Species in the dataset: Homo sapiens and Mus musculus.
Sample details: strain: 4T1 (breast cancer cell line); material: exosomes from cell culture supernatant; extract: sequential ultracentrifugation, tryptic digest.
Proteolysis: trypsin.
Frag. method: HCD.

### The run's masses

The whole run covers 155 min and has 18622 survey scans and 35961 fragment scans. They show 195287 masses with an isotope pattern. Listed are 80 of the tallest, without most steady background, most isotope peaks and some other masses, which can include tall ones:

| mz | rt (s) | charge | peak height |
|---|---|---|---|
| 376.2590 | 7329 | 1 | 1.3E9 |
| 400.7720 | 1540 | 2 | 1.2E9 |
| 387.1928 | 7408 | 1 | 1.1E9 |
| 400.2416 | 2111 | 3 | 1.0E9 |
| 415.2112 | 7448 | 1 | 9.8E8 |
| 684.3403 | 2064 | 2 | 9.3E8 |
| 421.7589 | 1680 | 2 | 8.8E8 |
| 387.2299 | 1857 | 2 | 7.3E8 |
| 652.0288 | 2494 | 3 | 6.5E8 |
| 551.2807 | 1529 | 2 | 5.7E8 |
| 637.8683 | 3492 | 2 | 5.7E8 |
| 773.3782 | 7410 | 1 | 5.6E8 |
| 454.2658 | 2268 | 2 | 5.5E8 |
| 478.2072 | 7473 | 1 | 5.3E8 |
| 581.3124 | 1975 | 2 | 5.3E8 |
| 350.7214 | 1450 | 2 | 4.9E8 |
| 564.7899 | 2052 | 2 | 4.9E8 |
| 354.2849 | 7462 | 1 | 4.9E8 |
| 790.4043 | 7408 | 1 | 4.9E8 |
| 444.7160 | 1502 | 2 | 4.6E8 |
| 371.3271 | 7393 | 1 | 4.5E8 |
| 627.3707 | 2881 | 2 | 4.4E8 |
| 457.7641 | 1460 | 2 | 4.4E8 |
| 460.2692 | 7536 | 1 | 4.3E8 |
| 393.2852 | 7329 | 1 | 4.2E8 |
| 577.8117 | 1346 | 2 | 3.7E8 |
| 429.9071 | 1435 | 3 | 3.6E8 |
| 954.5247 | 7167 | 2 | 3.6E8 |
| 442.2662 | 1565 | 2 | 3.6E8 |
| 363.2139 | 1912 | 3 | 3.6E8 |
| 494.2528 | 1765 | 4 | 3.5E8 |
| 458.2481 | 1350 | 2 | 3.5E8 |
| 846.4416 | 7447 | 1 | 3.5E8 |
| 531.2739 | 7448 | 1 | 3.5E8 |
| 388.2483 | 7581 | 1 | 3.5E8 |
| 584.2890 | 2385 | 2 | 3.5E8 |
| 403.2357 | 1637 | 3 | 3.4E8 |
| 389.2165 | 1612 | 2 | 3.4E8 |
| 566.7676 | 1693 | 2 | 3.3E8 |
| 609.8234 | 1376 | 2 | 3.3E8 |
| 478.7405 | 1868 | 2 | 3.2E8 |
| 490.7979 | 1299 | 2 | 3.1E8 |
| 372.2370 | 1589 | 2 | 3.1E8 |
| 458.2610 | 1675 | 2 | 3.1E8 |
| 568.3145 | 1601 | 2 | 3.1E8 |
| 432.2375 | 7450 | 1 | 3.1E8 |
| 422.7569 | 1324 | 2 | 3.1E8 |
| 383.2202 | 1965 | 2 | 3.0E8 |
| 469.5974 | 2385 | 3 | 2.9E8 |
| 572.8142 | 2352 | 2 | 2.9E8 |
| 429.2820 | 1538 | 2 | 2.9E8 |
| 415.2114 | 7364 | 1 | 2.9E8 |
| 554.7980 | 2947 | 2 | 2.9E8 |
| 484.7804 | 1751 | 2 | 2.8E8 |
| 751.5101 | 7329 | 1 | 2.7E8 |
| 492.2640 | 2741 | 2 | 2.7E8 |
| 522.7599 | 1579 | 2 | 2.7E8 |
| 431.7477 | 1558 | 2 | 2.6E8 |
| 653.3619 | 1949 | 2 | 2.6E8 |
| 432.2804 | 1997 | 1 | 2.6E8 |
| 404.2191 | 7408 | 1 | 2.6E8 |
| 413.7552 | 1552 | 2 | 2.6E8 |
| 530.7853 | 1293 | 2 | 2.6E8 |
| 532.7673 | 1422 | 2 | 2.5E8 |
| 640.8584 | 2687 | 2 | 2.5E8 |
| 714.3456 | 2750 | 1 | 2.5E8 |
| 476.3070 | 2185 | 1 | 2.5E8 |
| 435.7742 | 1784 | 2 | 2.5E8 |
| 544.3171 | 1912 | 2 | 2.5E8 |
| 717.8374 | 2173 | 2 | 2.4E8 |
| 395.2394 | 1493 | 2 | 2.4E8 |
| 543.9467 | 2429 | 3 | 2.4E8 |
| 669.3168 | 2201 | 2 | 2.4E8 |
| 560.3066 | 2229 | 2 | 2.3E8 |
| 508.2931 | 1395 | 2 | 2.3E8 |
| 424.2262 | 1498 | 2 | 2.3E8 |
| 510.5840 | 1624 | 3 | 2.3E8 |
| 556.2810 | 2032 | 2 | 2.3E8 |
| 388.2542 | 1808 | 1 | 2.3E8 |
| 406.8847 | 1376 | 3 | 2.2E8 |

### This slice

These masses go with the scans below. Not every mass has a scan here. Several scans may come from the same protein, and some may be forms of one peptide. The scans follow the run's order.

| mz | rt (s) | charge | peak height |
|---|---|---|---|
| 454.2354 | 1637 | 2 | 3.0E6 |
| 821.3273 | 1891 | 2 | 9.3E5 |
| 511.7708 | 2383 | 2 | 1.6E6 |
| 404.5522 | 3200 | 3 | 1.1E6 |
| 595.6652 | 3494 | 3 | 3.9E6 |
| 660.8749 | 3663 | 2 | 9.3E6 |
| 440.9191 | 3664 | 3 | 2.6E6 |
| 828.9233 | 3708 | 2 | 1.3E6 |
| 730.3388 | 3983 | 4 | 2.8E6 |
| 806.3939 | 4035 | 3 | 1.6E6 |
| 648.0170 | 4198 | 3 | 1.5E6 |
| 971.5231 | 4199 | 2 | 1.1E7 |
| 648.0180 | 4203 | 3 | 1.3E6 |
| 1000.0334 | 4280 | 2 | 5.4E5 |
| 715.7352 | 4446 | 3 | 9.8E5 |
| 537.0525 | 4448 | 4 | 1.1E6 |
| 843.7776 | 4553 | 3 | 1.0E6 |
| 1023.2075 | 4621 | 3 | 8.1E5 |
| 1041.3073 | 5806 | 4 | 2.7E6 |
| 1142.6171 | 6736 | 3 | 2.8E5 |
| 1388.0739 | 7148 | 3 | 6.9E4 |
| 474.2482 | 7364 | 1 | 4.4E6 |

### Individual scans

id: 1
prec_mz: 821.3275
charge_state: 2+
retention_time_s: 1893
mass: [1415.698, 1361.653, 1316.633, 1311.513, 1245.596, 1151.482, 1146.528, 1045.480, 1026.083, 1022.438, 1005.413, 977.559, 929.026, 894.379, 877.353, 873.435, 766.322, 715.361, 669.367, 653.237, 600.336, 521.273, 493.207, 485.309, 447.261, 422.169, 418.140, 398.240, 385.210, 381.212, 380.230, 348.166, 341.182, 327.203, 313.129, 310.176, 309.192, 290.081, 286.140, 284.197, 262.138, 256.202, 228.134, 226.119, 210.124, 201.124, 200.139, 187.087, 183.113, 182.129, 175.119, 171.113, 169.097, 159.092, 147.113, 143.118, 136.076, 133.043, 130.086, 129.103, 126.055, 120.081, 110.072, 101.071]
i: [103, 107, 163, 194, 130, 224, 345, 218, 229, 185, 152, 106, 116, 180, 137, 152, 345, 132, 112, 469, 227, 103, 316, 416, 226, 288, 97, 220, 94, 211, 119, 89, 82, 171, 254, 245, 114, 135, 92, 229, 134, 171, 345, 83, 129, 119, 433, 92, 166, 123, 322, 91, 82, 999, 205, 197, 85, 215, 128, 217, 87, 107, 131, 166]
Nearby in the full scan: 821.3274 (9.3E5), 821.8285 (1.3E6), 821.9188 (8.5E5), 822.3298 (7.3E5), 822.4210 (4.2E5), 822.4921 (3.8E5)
Top candidate: GSWC[+57.0215]EQQLC[+57.0215]AC[+57.0215]DK, 0.99
Assignments: y1 (147.113), y2 (262.138), y3 (422.169), y4 (493.207), y5 (653.237), y6 (766.322), y7 (894.379), y8 (1022.438), y9 (1151.482), y10 (1311.513), y1-H2O (129.103), y1-NH3 (130.086), y7-NH3 (877.353), y8-NH3 (1005.413), b3-H2O (313.129), internal-C[+57.0215]EQ (418.140), immonium Q (101.071), immonium C(cam) (133.043), immonium W (159.092)

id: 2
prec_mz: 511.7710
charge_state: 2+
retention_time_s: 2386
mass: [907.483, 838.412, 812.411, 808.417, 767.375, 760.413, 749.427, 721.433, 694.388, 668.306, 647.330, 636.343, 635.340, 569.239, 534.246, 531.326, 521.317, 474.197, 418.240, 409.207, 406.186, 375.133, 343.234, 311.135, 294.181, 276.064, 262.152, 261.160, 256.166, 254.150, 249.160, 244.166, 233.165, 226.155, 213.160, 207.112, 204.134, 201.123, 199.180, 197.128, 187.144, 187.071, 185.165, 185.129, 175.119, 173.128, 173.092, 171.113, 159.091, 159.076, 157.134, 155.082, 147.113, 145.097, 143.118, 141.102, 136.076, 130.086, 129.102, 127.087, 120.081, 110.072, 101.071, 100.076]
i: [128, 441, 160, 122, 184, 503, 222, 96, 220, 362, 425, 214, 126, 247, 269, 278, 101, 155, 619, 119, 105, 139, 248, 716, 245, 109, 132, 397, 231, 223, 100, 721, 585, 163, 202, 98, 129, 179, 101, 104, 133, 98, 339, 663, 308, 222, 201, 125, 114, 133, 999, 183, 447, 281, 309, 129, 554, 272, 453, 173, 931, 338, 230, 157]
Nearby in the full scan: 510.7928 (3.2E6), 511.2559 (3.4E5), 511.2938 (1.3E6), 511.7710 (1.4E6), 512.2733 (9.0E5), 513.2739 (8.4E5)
Top candidate: ALAVVC[+57.0215]DFK, 0.99
Assignments: y1 (147.113), y2 (294.181), y3 (409.207), y4 (569.239), y5 (668.306), y6 (767.375), y7 (838.412), b2 (185.129), b3 (256.166), y1-H2O (129.102), y1-NH3 (130.086), a2 (157.134), internal-VC[+57.0215]D (375.133), immonium F (120.081)

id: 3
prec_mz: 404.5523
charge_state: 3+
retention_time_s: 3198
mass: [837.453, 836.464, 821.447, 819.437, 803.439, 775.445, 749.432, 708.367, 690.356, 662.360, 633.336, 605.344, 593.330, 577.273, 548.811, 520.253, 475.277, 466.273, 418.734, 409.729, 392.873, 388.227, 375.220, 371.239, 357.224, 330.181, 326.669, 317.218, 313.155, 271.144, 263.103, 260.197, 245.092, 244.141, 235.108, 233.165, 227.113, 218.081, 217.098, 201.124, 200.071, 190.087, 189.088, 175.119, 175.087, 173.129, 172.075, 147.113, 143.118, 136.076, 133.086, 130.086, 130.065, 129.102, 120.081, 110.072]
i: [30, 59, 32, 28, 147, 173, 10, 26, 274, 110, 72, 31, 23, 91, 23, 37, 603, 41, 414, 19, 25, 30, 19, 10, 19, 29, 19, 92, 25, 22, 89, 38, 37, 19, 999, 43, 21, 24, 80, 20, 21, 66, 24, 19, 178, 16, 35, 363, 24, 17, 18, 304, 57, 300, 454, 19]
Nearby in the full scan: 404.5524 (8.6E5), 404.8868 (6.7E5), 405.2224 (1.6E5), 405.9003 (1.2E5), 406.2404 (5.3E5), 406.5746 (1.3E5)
Top candidate: DFISRFEGLK, 0.99
Assignments: y1 (147.113), y2 (260.197), y3 (317.218), y5 (593.330), y6 (749.432), y6++ (375.220), y7 (836.464), y7++ (418.734), y8++ (475.277), y9++ (548.811), b2 (263.103), y1-H2O (129.102), y1-NH3 (130.086), y7-NH3 (819.437), y7-H2O++ (409.729), y8-H2O++ (466.273), b2-H2O (245.092), a2 (235.108), internal-IS-CO (173.129), internal-IS (201.124), internal-SR (244.141), internal-ISR (357.224), internal-SRFE (520.253), immonium F (120.081)

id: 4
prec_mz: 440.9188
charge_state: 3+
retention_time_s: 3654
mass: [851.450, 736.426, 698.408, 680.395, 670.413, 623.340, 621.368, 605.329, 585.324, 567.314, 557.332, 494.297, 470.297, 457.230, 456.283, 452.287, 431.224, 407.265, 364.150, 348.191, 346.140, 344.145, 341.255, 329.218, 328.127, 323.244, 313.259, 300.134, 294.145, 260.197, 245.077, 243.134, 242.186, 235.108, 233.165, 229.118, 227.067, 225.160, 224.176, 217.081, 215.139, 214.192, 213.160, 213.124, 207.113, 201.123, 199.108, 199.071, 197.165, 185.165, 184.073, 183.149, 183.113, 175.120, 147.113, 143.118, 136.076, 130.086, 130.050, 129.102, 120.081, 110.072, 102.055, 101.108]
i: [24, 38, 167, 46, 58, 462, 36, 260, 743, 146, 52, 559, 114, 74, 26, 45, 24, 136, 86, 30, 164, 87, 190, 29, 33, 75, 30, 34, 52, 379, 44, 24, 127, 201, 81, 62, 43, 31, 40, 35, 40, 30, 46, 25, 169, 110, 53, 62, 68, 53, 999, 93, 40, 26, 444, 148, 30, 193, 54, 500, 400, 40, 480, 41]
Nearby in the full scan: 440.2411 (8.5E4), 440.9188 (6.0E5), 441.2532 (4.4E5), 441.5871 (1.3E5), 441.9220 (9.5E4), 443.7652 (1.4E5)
Top candidate: KLVEDLESFLK, 0.99
Assignments: y1 (147.113), y2 (260.197), y3 (407.265), y4 (494.297), y5 (623.340), y6 (736.426), y7 (851.450), b2 (242.186), b3 (341.255), b4 (470.297), b5 (585.324), b6 (698.408), y1-H2O (129.102), y1-NH3 (130.086), y5-H2O (605.329), b2-H2O (224.176), b2-NH3 (225.160), b3-H2O (323.244), b4-H2O (452.287), b5-H2O (567.314), b6-H2O (680.395), a1 (101.108), a2 (214.192), a3 (313.259), a5 (557.332), a6 (670.413), internal-LV-CO (185.165), internal-ES-H2O (199.071), internal-VE-CO (201.123), internal-SF-CO (207.113), internal-LV (213.160), internal-LE-CO (215.139), internal-ES (217.081), internal-ED-H2O (227.067), internal-VE (229.118), internal-SF (235.108), internal-LE (243.134), internal-ED (245.077), internal-VED (344.145), internal-ESF-H2O (346.140), internal-SFL (348.191), internal-ESF (364.150), internal-LVED (457.230), immonium E (102.055), immonium F (120.081)

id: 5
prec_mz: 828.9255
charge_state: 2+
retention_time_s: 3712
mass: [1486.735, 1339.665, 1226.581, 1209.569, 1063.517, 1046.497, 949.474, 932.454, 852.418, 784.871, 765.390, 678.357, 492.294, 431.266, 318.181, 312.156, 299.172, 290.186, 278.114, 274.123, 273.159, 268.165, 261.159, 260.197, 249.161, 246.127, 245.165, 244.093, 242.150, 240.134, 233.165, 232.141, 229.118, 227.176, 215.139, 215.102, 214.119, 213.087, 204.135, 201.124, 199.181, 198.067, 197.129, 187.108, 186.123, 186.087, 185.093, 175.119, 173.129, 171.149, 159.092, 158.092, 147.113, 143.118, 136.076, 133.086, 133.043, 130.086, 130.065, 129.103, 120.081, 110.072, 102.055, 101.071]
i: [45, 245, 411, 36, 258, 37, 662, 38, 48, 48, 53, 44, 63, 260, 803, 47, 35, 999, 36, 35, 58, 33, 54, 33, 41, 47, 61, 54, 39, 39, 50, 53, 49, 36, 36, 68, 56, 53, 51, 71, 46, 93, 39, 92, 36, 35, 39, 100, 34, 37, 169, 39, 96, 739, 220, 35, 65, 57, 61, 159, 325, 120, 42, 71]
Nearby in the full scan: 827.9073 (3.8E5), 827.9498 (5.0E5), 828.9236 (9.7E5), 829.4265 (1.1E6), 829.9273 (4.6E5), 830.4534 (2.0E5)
Top candidate: [+57.0215]-LFIYNPSSGEFLGR, 0.85
Assignments: y1 (175.119), y2 (232.141), y4 (492.294), y6 (678.357), y7 (765.390), y8 (852.418), y9 (949.474), y10 (1063.517), y11 (1226.581), y12 (1339.665), y13 (1486.735), b2 (318.181), b3 (431.266), y1-NH3 (158.092), y9-NH3 (932.454), y10-NH3 (1046.497), a1 (143.118), a2 (290.186), internal-PS (185.093), internal-FI-CO (233.165), internal-FI (261.159), internal-YN (278.114), immonium E (102.055), immonium F (120.081), immonium Y (136.076)

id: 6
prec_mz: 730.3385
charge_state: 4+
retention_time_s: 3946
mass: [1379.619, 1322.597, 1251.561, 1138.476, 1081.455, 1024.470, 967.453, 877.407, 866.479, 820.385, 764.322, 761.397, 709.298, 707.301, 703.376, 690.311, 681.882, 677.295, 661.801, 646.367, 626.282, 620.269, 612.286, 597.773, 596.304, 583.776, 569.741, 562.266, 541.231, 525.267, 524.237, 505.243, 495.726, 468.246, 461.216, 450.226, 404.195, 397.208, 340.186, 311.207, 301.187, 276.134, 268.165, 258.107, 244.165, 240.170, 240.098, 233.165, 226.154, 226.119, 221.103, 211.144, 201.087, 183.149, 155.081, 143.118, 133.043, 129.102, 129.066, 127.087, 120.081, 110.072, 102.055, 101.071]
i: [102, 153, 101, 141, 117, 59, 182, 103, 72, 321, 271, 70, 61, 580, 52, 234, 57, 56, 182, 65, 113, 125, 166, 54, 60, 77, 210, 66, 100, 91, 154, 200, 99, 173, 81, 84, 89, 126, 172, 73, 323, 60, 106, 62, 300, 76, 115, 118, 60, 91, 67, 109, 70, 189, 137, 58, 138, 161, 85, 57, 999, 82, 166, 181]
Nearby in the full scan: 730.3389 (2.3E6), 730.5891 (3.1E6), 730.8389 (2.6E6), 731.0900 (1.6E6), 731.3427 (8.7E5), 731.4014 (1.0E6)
Top candidate: not identified

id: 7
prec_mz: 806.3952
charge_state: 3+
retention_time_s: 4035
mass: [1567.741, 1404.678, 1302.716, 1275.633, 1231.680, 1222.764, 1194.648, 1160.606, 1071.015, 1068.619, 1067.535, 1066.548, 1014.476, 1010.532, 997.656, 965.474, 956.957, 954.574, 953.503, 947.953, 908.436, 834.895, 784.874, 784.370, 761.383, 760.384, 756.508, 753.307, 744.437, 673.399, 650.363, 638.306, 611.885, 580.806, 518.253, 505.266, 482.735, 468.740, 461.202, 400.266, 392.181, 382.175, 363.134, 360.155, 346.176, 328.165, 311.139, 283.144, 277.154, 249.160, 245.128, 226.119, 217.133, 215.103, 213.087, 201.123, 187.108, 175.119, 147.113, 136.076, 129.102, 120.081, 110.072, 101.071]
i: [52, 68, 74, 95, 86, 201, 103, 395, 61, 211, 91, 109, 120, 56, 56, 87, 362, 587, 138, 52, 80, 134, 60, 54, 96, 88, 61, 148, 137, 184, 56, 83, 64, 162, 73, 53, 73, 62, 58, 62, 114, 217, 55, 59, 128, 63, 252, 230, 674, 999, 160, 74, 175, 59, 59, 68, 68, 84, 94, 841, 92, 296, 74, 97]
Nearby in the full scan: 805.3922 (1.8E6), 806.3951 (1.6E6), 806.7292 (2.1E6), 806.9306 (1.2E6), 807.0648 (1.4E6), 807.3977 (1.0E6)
Top candidate: IYIDPFTYEDPNEAVREFAK, 0.99
Assignments: y1 (147.113), y5 (650.363), y10 (1160.606), y10++ (580.806), y11 (1275.633), y12 (1404.678), y13 (1567.741), y13++ (784.370), y14++ (834.895), y15++ (908.436), y16++ (956.957), y17++ (1014.476), y18++ (1071.015), b2 (277.154), b4 (505.266), y1-H2O (129.102), y2-NH3 (201.123), y16-H2O++ (947.953), a2 (249.160), internal-DP (213.087), internal-PF-CO (217.133), internal-PF (245.128), internal-PFT-H2O (328.165), internal-PFT (346.176), internal-DPF (360.155), internal-YID (392.181), internal-DPFT (461.202), internal-PFTYED (753.307), immonium F (120.081), immonium Y (136.076), y13++ isotope (784.874)

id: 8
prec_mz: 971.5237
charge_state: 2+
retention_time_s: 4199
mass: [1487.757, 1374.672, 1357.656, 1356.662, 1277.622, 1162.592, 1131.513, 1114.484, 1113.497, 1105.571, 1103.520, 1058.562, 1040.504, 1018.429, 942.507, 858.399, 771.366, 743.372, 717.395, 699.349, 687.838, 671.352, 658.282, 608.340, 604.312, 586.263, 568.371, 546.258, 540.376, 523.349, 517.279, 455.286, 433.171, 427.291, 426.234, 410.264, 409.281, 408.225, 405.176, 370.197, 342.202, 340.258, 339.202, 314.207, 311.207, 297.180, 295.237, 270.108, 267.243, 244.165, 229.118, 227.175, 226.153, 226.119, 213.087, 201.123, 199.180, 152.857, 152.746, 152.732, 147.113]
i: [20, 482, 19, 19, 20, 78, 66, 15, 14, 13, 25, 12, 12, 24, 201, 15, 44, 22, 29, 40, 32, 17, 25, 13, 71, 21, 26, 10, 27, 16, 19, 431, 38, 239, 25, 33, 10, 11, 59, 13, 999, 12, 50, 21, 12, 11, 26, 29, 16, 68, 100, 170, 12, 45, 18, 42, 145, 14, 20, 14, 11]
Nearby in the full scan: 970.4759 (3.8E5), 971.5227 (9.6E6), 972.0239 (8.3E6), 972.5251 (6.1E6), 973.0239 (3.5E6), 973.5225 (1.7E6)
Top candidate: IIDLIPDGYPQISC[+57.0215]LPK, 0.99
Assignments: y1 (147.113), y2 (244.165), y4 (517.279), y5 (604.312), y6 (717.395), y8 (942.507), y9 (1105.571), y10 (1162.592), y11 (1277.622), y12 (1374.672), y12++ (687.838), y13 (1487.757), b2 (227.175), b3 (342.202), b4 (455.286), b5 (568.371), y2-H2O (226.153), y12-H2O (1356.662), y12-NH3 (1357.656), a2 (199.180), a3 (314.207), a4 (427.291), a5 (540.376), internal-IS (201.123), internal-PD (213.087), internal-PQ (226.119), internal-ID (229.118), internal-PDG (270.108), internal-PQI (339.202), internal-PQIS (426.234), internal-PDGY (433.171), internal-PQISC[+57.0215] (586.263), internal-PDGYPQ (658.282), internal-PQISC[+57.0215]L (699.349)

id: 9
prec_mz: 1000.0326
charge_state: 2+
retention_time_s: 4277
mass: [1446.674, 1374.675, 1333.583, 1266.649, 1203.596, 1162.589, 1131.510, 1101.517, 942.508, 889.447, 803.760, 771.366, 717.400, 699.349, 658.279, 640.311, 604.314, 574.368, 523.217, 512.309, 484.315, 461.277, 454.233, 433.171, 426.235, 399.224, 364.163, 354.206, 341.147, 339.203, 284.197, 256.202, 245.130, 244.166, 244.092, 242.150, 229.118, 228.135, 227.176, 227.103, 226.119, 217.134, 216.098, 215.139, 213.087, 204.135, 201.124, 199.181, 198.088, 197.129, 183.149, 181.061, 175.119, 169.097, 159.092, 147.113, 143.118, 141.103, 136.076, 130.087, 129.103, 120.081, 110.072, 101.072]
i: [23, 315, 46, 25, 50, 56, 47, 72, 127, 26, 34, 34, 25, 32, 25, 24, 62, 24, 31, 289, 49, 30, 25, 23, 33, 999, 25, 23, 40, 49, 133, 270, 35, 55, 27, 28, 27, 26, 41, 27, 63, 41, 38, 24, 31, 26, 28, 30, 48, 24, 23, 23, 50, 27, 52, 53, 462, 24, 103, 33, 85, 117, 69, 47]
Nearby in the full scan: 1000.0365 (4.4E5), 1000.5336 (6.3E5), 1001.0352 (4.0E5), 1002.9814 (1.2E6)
Relative to scan 8, this peptide measures about 57.02 Da heavier. The peaks in common include scan 8's y1, y2, y5, y6, y8, y10 and y12. Shifted by that mass: scan 8's b2 to 284.197, b3 to 399.224, b4 to 512.309.
Top candidate: [+57.0215]-IIDLIPDGYPQISC[+57.0215]LPK, 0.75
Assignments: y1 (147.113), y2 (244.166), y5 (604.314), y6 (717.400), y8 (942.508), y10 (1162.589), y12 (1374.675), b2 (284.197), b3 (399.224), b4 (512.309), y1-H2O (129.103), y1-NH3 (130.087), a1 (143.118), a2 (256.202), a4 (484.315), internal-LI-CO (199.181), internal-IS (201.124), internal-PD (213.087), internal-PQ (226.119), internal-LI (227.176), internal-ID (229.118), internal-QI (242.150), internal-PQI (339.203), internal-PQIS (426.235), internal-PDGY (433.171), internal-PDGYPQ (658.279), internal-PQISC[+57.0215]L (699.349), immonium Q (101.072), immonium Y (136.076)

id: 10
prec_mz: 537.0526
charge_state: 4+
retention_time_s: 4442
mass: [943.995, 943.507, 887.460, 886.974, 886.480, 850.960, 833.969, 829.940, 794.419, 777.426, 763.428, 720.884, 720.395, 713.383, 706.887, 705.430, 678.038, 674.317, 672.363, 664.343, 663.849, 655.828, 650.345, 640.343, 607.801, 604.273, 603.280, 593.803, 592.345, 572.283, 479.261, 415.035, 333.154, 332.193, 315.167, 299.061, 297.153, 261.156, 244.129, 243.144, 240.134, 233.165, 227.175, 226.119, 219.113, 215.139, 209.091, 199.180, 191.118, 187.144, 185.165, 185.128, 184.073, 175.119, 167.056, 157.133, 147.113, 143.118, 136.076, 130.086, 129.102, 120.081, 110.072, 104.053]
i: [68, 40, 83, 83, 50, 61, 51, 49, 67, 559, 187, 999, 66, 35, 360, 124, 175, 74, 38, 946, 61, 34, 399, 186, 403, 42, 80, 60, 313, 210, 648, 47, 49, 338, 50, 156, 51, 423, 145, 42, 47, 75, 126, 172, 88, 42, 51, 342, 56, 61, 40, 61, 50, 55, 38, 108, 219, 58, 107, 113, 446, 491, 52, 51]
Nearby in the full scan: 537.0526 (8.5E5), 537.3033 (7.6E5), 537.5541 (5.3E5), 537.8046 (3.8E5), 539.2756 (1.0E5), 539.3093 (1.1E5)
Top candidate: IINDREMRDAIILIFANK, 0.99
Assignments: y1 (147.113), y2 (261.156), y3 (332.193), y4 (479.261), y4++ (240.134), y5 (592.345), y6 (705.430), y16+++ (640.343), y17+++ (678.038), b2 (227.175), b9++ (572.283), b10++ (607.801), b11++ (664.343), b12++ (720.884), b13++ (777.426), b14++ (833.969), y1-H2O (129.102), y1-NH3 (130.086), y2-H2O (243.144), y2-NH3 (244.129), y3-NH3 (315.167), b11-NH3++ (655.828), a2 (199.180), internal-AI-CO (157.133), internal-AI (185.128), internal-FA-CO (191.118), internal-FA (219.113), internal-FAN (333.154), immonium M (104.053), immonium F (120.081)

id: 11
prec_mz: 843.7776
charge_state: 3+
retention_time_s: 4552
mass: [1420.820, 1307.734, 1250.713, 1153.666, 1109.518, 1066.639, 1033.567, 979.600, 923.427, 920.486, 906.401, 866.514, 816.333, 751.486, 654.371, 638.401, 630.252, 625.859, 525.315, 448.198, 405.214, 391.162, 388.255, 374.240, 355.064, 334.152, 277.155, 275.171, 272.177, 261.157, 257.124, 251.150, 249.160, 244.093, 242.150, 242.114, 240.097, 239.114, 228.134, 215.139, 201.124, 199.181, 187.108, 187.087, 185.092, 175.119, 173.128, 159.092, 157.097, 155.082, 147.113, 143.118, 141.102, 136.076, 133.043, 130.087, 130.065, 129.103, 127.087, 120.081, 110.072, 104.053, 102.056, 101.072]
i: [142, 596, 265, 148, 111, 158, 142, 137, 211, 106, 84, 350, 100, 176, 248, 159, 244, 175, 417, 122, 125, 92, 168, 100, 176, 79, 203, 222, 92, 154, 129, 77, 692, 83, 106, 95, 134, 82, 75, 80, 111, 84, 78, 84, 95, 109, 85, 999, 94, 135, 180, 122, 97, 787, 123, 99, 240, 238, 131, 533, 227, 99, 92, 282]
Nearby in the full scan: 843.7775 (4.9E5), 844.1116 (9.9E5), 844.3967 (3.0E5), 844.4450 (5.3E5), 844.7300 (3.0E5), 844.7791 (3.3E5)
Top candidate: YIQQENFWIGPSSIDLIHLGAK, 0.99
Assignments: y1 (147.113), y3 (275.171), y4 (388.255), y5 (525.315), y6 (638.401), y7 (751.486), y8 (866.514), y9 (979.600), y10 (1066.639), y11 (1153.666), y12 (1250.713), y12++ (625.859), y13 (1307.734), y13++ (654.371), y14 (1420.820), b2 (277.155), b3 (405.214), b7 (923.427), b8 (1109.518), y1-H2O (129.103), y1-NH3 (130.087), y2-NH3 (201.124), b7-NH3 (906.401), a2 (249.160), internal-GP-CO (127.087), internal-GP (155.082), internal-PS-CO (157.097), internal-PS (185.092), internal-GPS (242.114), internal-IQ (242.150), internal-EN (244.093), internal-IH (251.150), internal-QQ (257.124), internal-ENF (391.162), internal-NFW (448.198), immonium Q (101.072), immonium E (102.056), immonium H (110.072), immonium F (120.081), immonium Y (136.076), immonium W (159.092)

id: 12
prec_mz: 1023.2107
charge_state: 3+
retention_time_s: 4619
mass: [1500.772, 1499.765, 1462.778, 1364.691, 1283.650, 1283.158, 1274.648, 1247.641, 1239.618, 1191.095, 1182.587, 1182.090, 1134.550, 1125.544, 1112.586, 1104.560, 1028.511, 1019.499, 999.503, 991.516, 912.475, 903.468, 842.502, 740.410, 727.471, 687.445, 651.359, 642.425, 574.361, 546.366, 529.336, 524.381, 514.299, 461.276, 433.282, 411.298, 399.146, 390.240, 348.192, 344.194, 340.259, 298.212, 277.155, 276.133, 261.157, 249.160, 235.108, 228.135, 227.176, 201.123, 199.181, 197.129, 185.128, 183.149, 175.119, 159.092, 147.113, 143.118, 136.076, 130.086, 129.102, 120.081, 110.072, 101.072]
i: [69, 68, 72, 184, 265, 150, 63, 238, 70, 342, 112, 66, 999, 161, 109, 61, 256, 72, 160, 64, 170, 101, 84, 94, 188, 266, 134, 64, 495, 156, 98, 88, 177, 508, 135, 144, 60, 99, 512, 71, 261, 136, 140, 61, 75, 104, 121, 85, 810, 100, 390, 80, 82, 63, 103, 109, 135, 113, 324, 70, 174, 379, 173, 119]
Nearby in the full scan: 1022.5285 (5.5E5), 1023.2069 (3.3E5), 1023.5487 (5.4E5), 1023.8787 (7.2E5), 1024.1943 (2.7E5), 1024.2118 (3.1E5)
Top candidate: GRNAEVLYSIESGNIGNSFTIDPILGSIK isolated at M+3, 0.55 or GRNAEVLYSIESGNIGN[+0.9840]SFTIDPILGSIK isolated at M+2, 0.05
Deamidation and a 13C precursor both add about 1 Da.
Assignments, assuming the first: y1 (147.113), y7 (727.471), y8 (842.502), b7 (740.410), b8 (903.468), b24++ (1274.648), y1-H2O (129.102), y1-NH3 (130.086), immonium F (120.081), immonium Y (136.076)

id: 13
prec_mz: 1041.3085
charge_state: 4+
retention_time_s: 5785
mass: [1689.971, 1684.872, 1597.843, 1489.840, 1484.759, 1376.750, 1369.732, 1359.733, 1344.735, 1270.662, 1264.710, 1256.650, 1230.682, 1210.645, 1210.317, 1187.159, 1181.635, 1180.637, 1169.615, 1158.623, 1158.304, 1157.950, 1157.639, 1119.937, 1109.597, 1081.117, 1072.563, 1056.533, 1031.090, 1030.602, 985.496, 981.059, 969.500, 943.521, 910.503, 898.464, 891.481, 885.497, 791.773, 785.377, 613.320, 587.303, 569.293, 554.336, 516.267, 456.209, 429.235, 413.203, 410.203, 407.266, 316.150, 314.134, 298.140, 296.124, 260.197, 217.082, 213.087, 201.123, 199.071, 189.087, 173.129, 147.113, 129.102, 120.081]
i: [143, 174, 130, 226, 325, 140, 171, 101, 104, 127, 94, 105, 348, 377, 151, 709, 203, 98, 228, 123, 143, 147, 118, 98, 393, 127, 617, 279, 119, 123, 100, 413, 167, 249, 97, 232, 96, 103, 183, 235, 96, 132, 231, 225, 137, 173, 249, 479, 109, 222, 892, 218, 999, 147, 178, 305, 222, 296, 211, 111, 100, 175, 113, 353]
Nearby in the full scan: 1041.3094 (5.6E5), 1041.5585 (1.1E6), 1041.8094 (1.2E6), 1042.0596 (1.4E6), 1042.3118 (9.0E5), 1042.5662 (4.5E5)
Top candidate: not identified

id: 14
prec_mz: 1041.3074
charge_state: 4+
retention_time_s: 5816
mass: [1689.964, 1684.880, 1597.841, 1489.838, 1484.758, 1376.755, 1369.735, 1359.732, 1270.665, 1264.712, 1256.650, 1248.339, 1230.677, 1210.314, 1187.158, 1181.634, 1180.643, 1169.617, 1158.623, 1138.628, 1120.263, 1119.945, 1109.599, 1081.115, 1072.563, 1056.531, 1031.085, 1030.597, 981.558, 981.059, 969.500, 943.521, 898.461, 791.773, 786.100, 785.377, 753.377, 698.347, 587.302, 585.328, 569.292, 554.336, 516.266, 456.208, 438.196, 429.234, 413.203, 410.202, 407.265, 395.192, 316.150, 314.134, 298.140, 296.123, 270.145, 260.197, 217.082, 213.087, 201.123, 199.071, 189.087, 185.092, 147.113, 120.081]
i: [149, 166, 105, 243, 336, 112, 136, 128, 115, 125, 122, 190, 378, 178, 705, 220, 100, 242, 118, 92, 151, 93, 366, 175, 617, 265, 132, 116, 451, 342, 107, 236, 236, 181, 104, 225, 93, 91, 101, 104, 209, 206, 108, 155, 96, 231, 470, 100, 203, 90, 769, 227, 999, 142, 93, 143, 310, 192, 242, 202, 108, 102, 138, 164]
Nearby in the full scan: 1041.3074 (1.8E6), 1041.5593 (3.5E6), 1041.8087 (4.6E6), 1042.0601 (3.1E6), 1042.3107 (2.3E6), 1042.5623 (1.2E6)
Top candidate: unidentified

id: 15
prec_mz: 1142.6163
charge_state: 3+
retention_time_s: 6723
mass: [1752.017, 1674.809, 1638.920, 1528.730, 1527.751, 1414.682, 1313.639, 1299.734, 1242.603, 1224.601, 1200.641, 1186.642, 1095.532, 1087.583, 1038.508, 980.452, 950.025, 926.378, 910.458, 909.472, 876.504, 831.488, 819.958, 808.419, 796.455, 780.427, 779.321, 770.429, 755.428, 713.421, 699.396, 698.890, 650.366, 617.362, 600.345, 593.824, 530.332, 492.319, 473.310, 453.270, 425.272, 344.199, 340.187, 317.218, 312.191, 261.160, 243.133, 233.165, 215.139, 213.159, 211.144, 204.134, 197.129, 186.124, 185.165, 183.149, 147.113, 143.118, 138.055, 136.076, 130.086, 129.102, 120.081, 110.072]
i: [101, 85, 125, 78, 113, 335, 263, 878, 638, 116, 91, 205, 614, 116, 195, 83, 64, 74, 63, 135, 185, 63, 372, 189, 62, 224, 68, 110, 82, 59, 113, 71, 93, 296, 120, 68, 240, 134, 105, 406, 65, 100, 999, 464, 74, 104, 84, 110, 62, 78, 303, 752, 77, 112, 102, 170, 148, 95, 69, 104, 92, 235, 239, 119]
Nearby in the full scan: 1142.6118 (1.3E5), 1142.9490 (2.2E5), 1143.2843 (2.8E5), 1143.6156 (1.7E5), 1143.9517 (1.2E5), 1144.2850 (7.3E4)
Top candidate: VIEESIHPPAILPLEIFITAFGEEYSGGVIGK, 0.99
Assignments: y1 (147.113), y2 (204.134), y3 (317.218), y5 (473.310), y6 (530.332), y7 (617.362), y8 (780.427), y9 (909.472), y10 (1038.508), y11 (1095.532), y12 (1242.603), y13 (1313.639), y14 (1414.682), y15 (1527.751), y16 (1674.809), b2 (213.159), b7 (808.419), b11 (1186.642), b11++ (593.824), b12 (1299.734), b12++ (650.366), b13++ (698.890), b14++ (755.428), b15 (1638.920), b15++ (819.958), b16 (1752.017), b16++ (876.504), b17++ (950.025), y1-H2O (129.102), y1-NH3 (130.086), y2-H2O (186.124), y7-NH3 (600.345), y12-H2O (1224.601), a2 (185.165), internal-LP-CO (183.149), internal-IT-H2O (197.129), internal-LP (211.144), internal-IT (215.139), internal-IF-CO (233.165), internal-IE (243.133), internal-IF (261.160), internal-PLE (340.187), internal-LPLE (453.270), internal-PPAIL (492.319), internal-PLEIFI (713.421), immonium H (110.072), immonium F (120.081), immonium Y (136.076), b13++ isotope (699.396)

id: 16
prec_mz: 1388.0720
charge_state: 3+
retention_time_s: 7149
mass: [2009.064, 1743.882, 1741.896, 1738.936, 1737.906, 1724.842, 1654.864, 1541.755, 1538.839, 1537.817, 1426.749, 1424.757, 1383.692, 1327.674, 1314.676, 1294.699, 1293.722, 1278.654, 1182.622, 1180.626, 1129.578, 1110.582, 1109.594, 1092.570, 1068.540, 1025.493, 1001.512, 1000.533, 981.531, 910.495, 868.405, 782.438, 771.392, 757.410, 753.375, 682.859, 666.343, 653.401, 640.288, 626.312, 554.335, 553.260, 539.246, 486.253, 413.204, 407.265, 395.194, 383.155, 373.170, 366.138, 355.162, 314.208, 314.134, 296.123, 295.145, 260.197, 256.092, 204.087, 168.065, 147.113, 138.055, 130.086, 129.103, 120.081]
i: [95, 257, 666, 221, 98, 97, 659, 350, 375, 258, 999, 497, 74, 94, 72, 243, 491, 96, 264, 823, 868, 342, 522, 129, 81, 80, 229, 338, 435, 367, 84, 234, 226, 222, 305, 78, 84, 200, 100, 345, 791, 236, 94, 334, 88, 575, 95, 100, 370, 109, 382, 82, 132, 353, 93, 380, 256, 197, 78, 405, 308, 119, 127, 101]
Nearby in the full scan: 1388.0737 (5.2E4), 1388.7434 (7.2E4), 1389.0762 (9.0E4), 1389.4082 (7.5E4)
Top candidate: [+43.0058]-ETVLSALSREPTVDISPDTVGTLSLIMLAQAQEVFFLK, 0.65
Assignments: y1 (147.113), y2 (260.197), y3 (407.265), y4 (554.335), y5 (653.401), y6 (782.438), y7 (910.495), y8 (981.531), y9 (1109.594), y10 (1180.626), y11 (1293.722), y12 (1424.757), y13 (1537.817), b3 (373.170), b4 (486.253), b7 (757.410), b9 (1000.533), b10 (1129.578), b12 (1327.674), b13 (1426.749), b14 (1541.755), b14++ (771.392), b15 (1654.864), b16 (1741.896), y1-H2O (129.103), y1-NH3 (130.086), y9-NH3 (1092.570), b2-H2O (256.092), b3-H2O (355.162), b6-H2O (626.312), b16-NH3 (1724.842), b20-H2O++ (1068.540), internal-FF (295.145), internal-PDT-H2O (296.123), internal-PDT (314.134), internal-TVL (314.208), internal-PTVD (413.204), immonium F (120.081)

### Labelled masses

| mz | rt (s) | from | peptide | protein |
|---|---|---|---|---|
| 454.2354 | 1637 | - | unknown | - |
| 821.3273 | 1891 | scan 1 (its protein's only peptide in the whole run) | GSWC[+57.0215]EQQLC[+57.0215]AC[+57.0215]DK | PLA2G2D (rests on one peptide) |
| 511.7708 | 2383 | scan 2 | ALAVVC[+57.0215]DFK | Cdc42bpa |
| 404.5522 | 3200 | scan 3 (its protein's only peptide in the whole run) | DFISRFEGLK | GSTM5 (rests on one peptide) |
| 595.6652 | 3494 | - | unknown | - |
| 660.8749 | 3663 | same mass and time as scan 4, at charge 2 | KLVEDLESFLK | Atp1b3 |
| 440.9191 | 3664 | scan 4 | KLVEDLESFLK | Atp1b3 |
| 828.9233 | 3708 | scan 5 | [+57.0215]-LFIYNPSSGEFLGR | Atp1b3 |
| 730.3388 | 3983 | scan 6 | unknown | - |
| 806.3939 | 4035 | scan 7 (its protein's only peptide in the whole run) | IYIDPFTYEDPNEAVREFAK | Ephb1 (or a close relative) (rests on one peptide) |
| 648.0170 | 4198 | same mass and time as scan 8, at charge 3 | IIDLIPDGYPQISC[+57.0215]LPK | Atp1b3 |
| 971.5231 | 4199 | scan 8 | IIDLIPDGYPQISC[+57.0215]LPK | Atp1b3 |
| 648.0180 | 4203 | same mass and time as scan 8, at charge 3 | IIDLIPDGYPQISC[+57.0215]LPK | Atp1b3 |
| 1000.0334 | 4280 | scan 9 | [+57.0215]-IIDLIPDGYPQISC[+57.0215]LPK (uncertain) | Atp1b3, if the peptide is right |
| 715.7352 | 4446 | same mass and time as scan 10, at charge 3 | IINDREMRDAIILIFANK | Arf6 |
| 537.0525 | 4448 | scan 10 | IINDREMRDAIILIFANK | Arf6 |
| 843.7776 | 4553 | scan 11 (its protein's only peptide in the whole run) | YIQQENFWIGPSSIDLIHLGAK | Rhbdf2 (rests on one peptide) |
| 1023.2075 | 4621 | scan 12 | GRNAEVLYSIESGNIGNSFTIDPILGSIK isolated at M+3 (uncertain) | Fat1, if the peptide is right |
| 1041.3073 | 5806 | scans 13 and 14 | unknown | - |
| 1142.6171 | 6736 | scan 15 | VIEESIHPPAILPLEIFITAFGEEYSGGVIGK | Fat1 |
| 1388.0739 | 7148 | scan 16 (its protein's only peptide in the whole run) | [+43.0058]-ETVLSALSREPTVDISPDTVGTLSLIMLAQAQEVFFLK (uncertain) | PDCD6IP, if the peptide is right (rests on one peptide) |
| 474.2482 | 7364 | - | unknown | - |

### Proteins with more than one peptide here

- Scans 4, 5 and 8: 3 peptides of Sodium/potassium-transporting ATPase subunit beta-3 (Atp1b3, P97370). These scans cover residues 18-31, 105-115 and 178-194 of its 278 residues. Scan 9 may belong here too.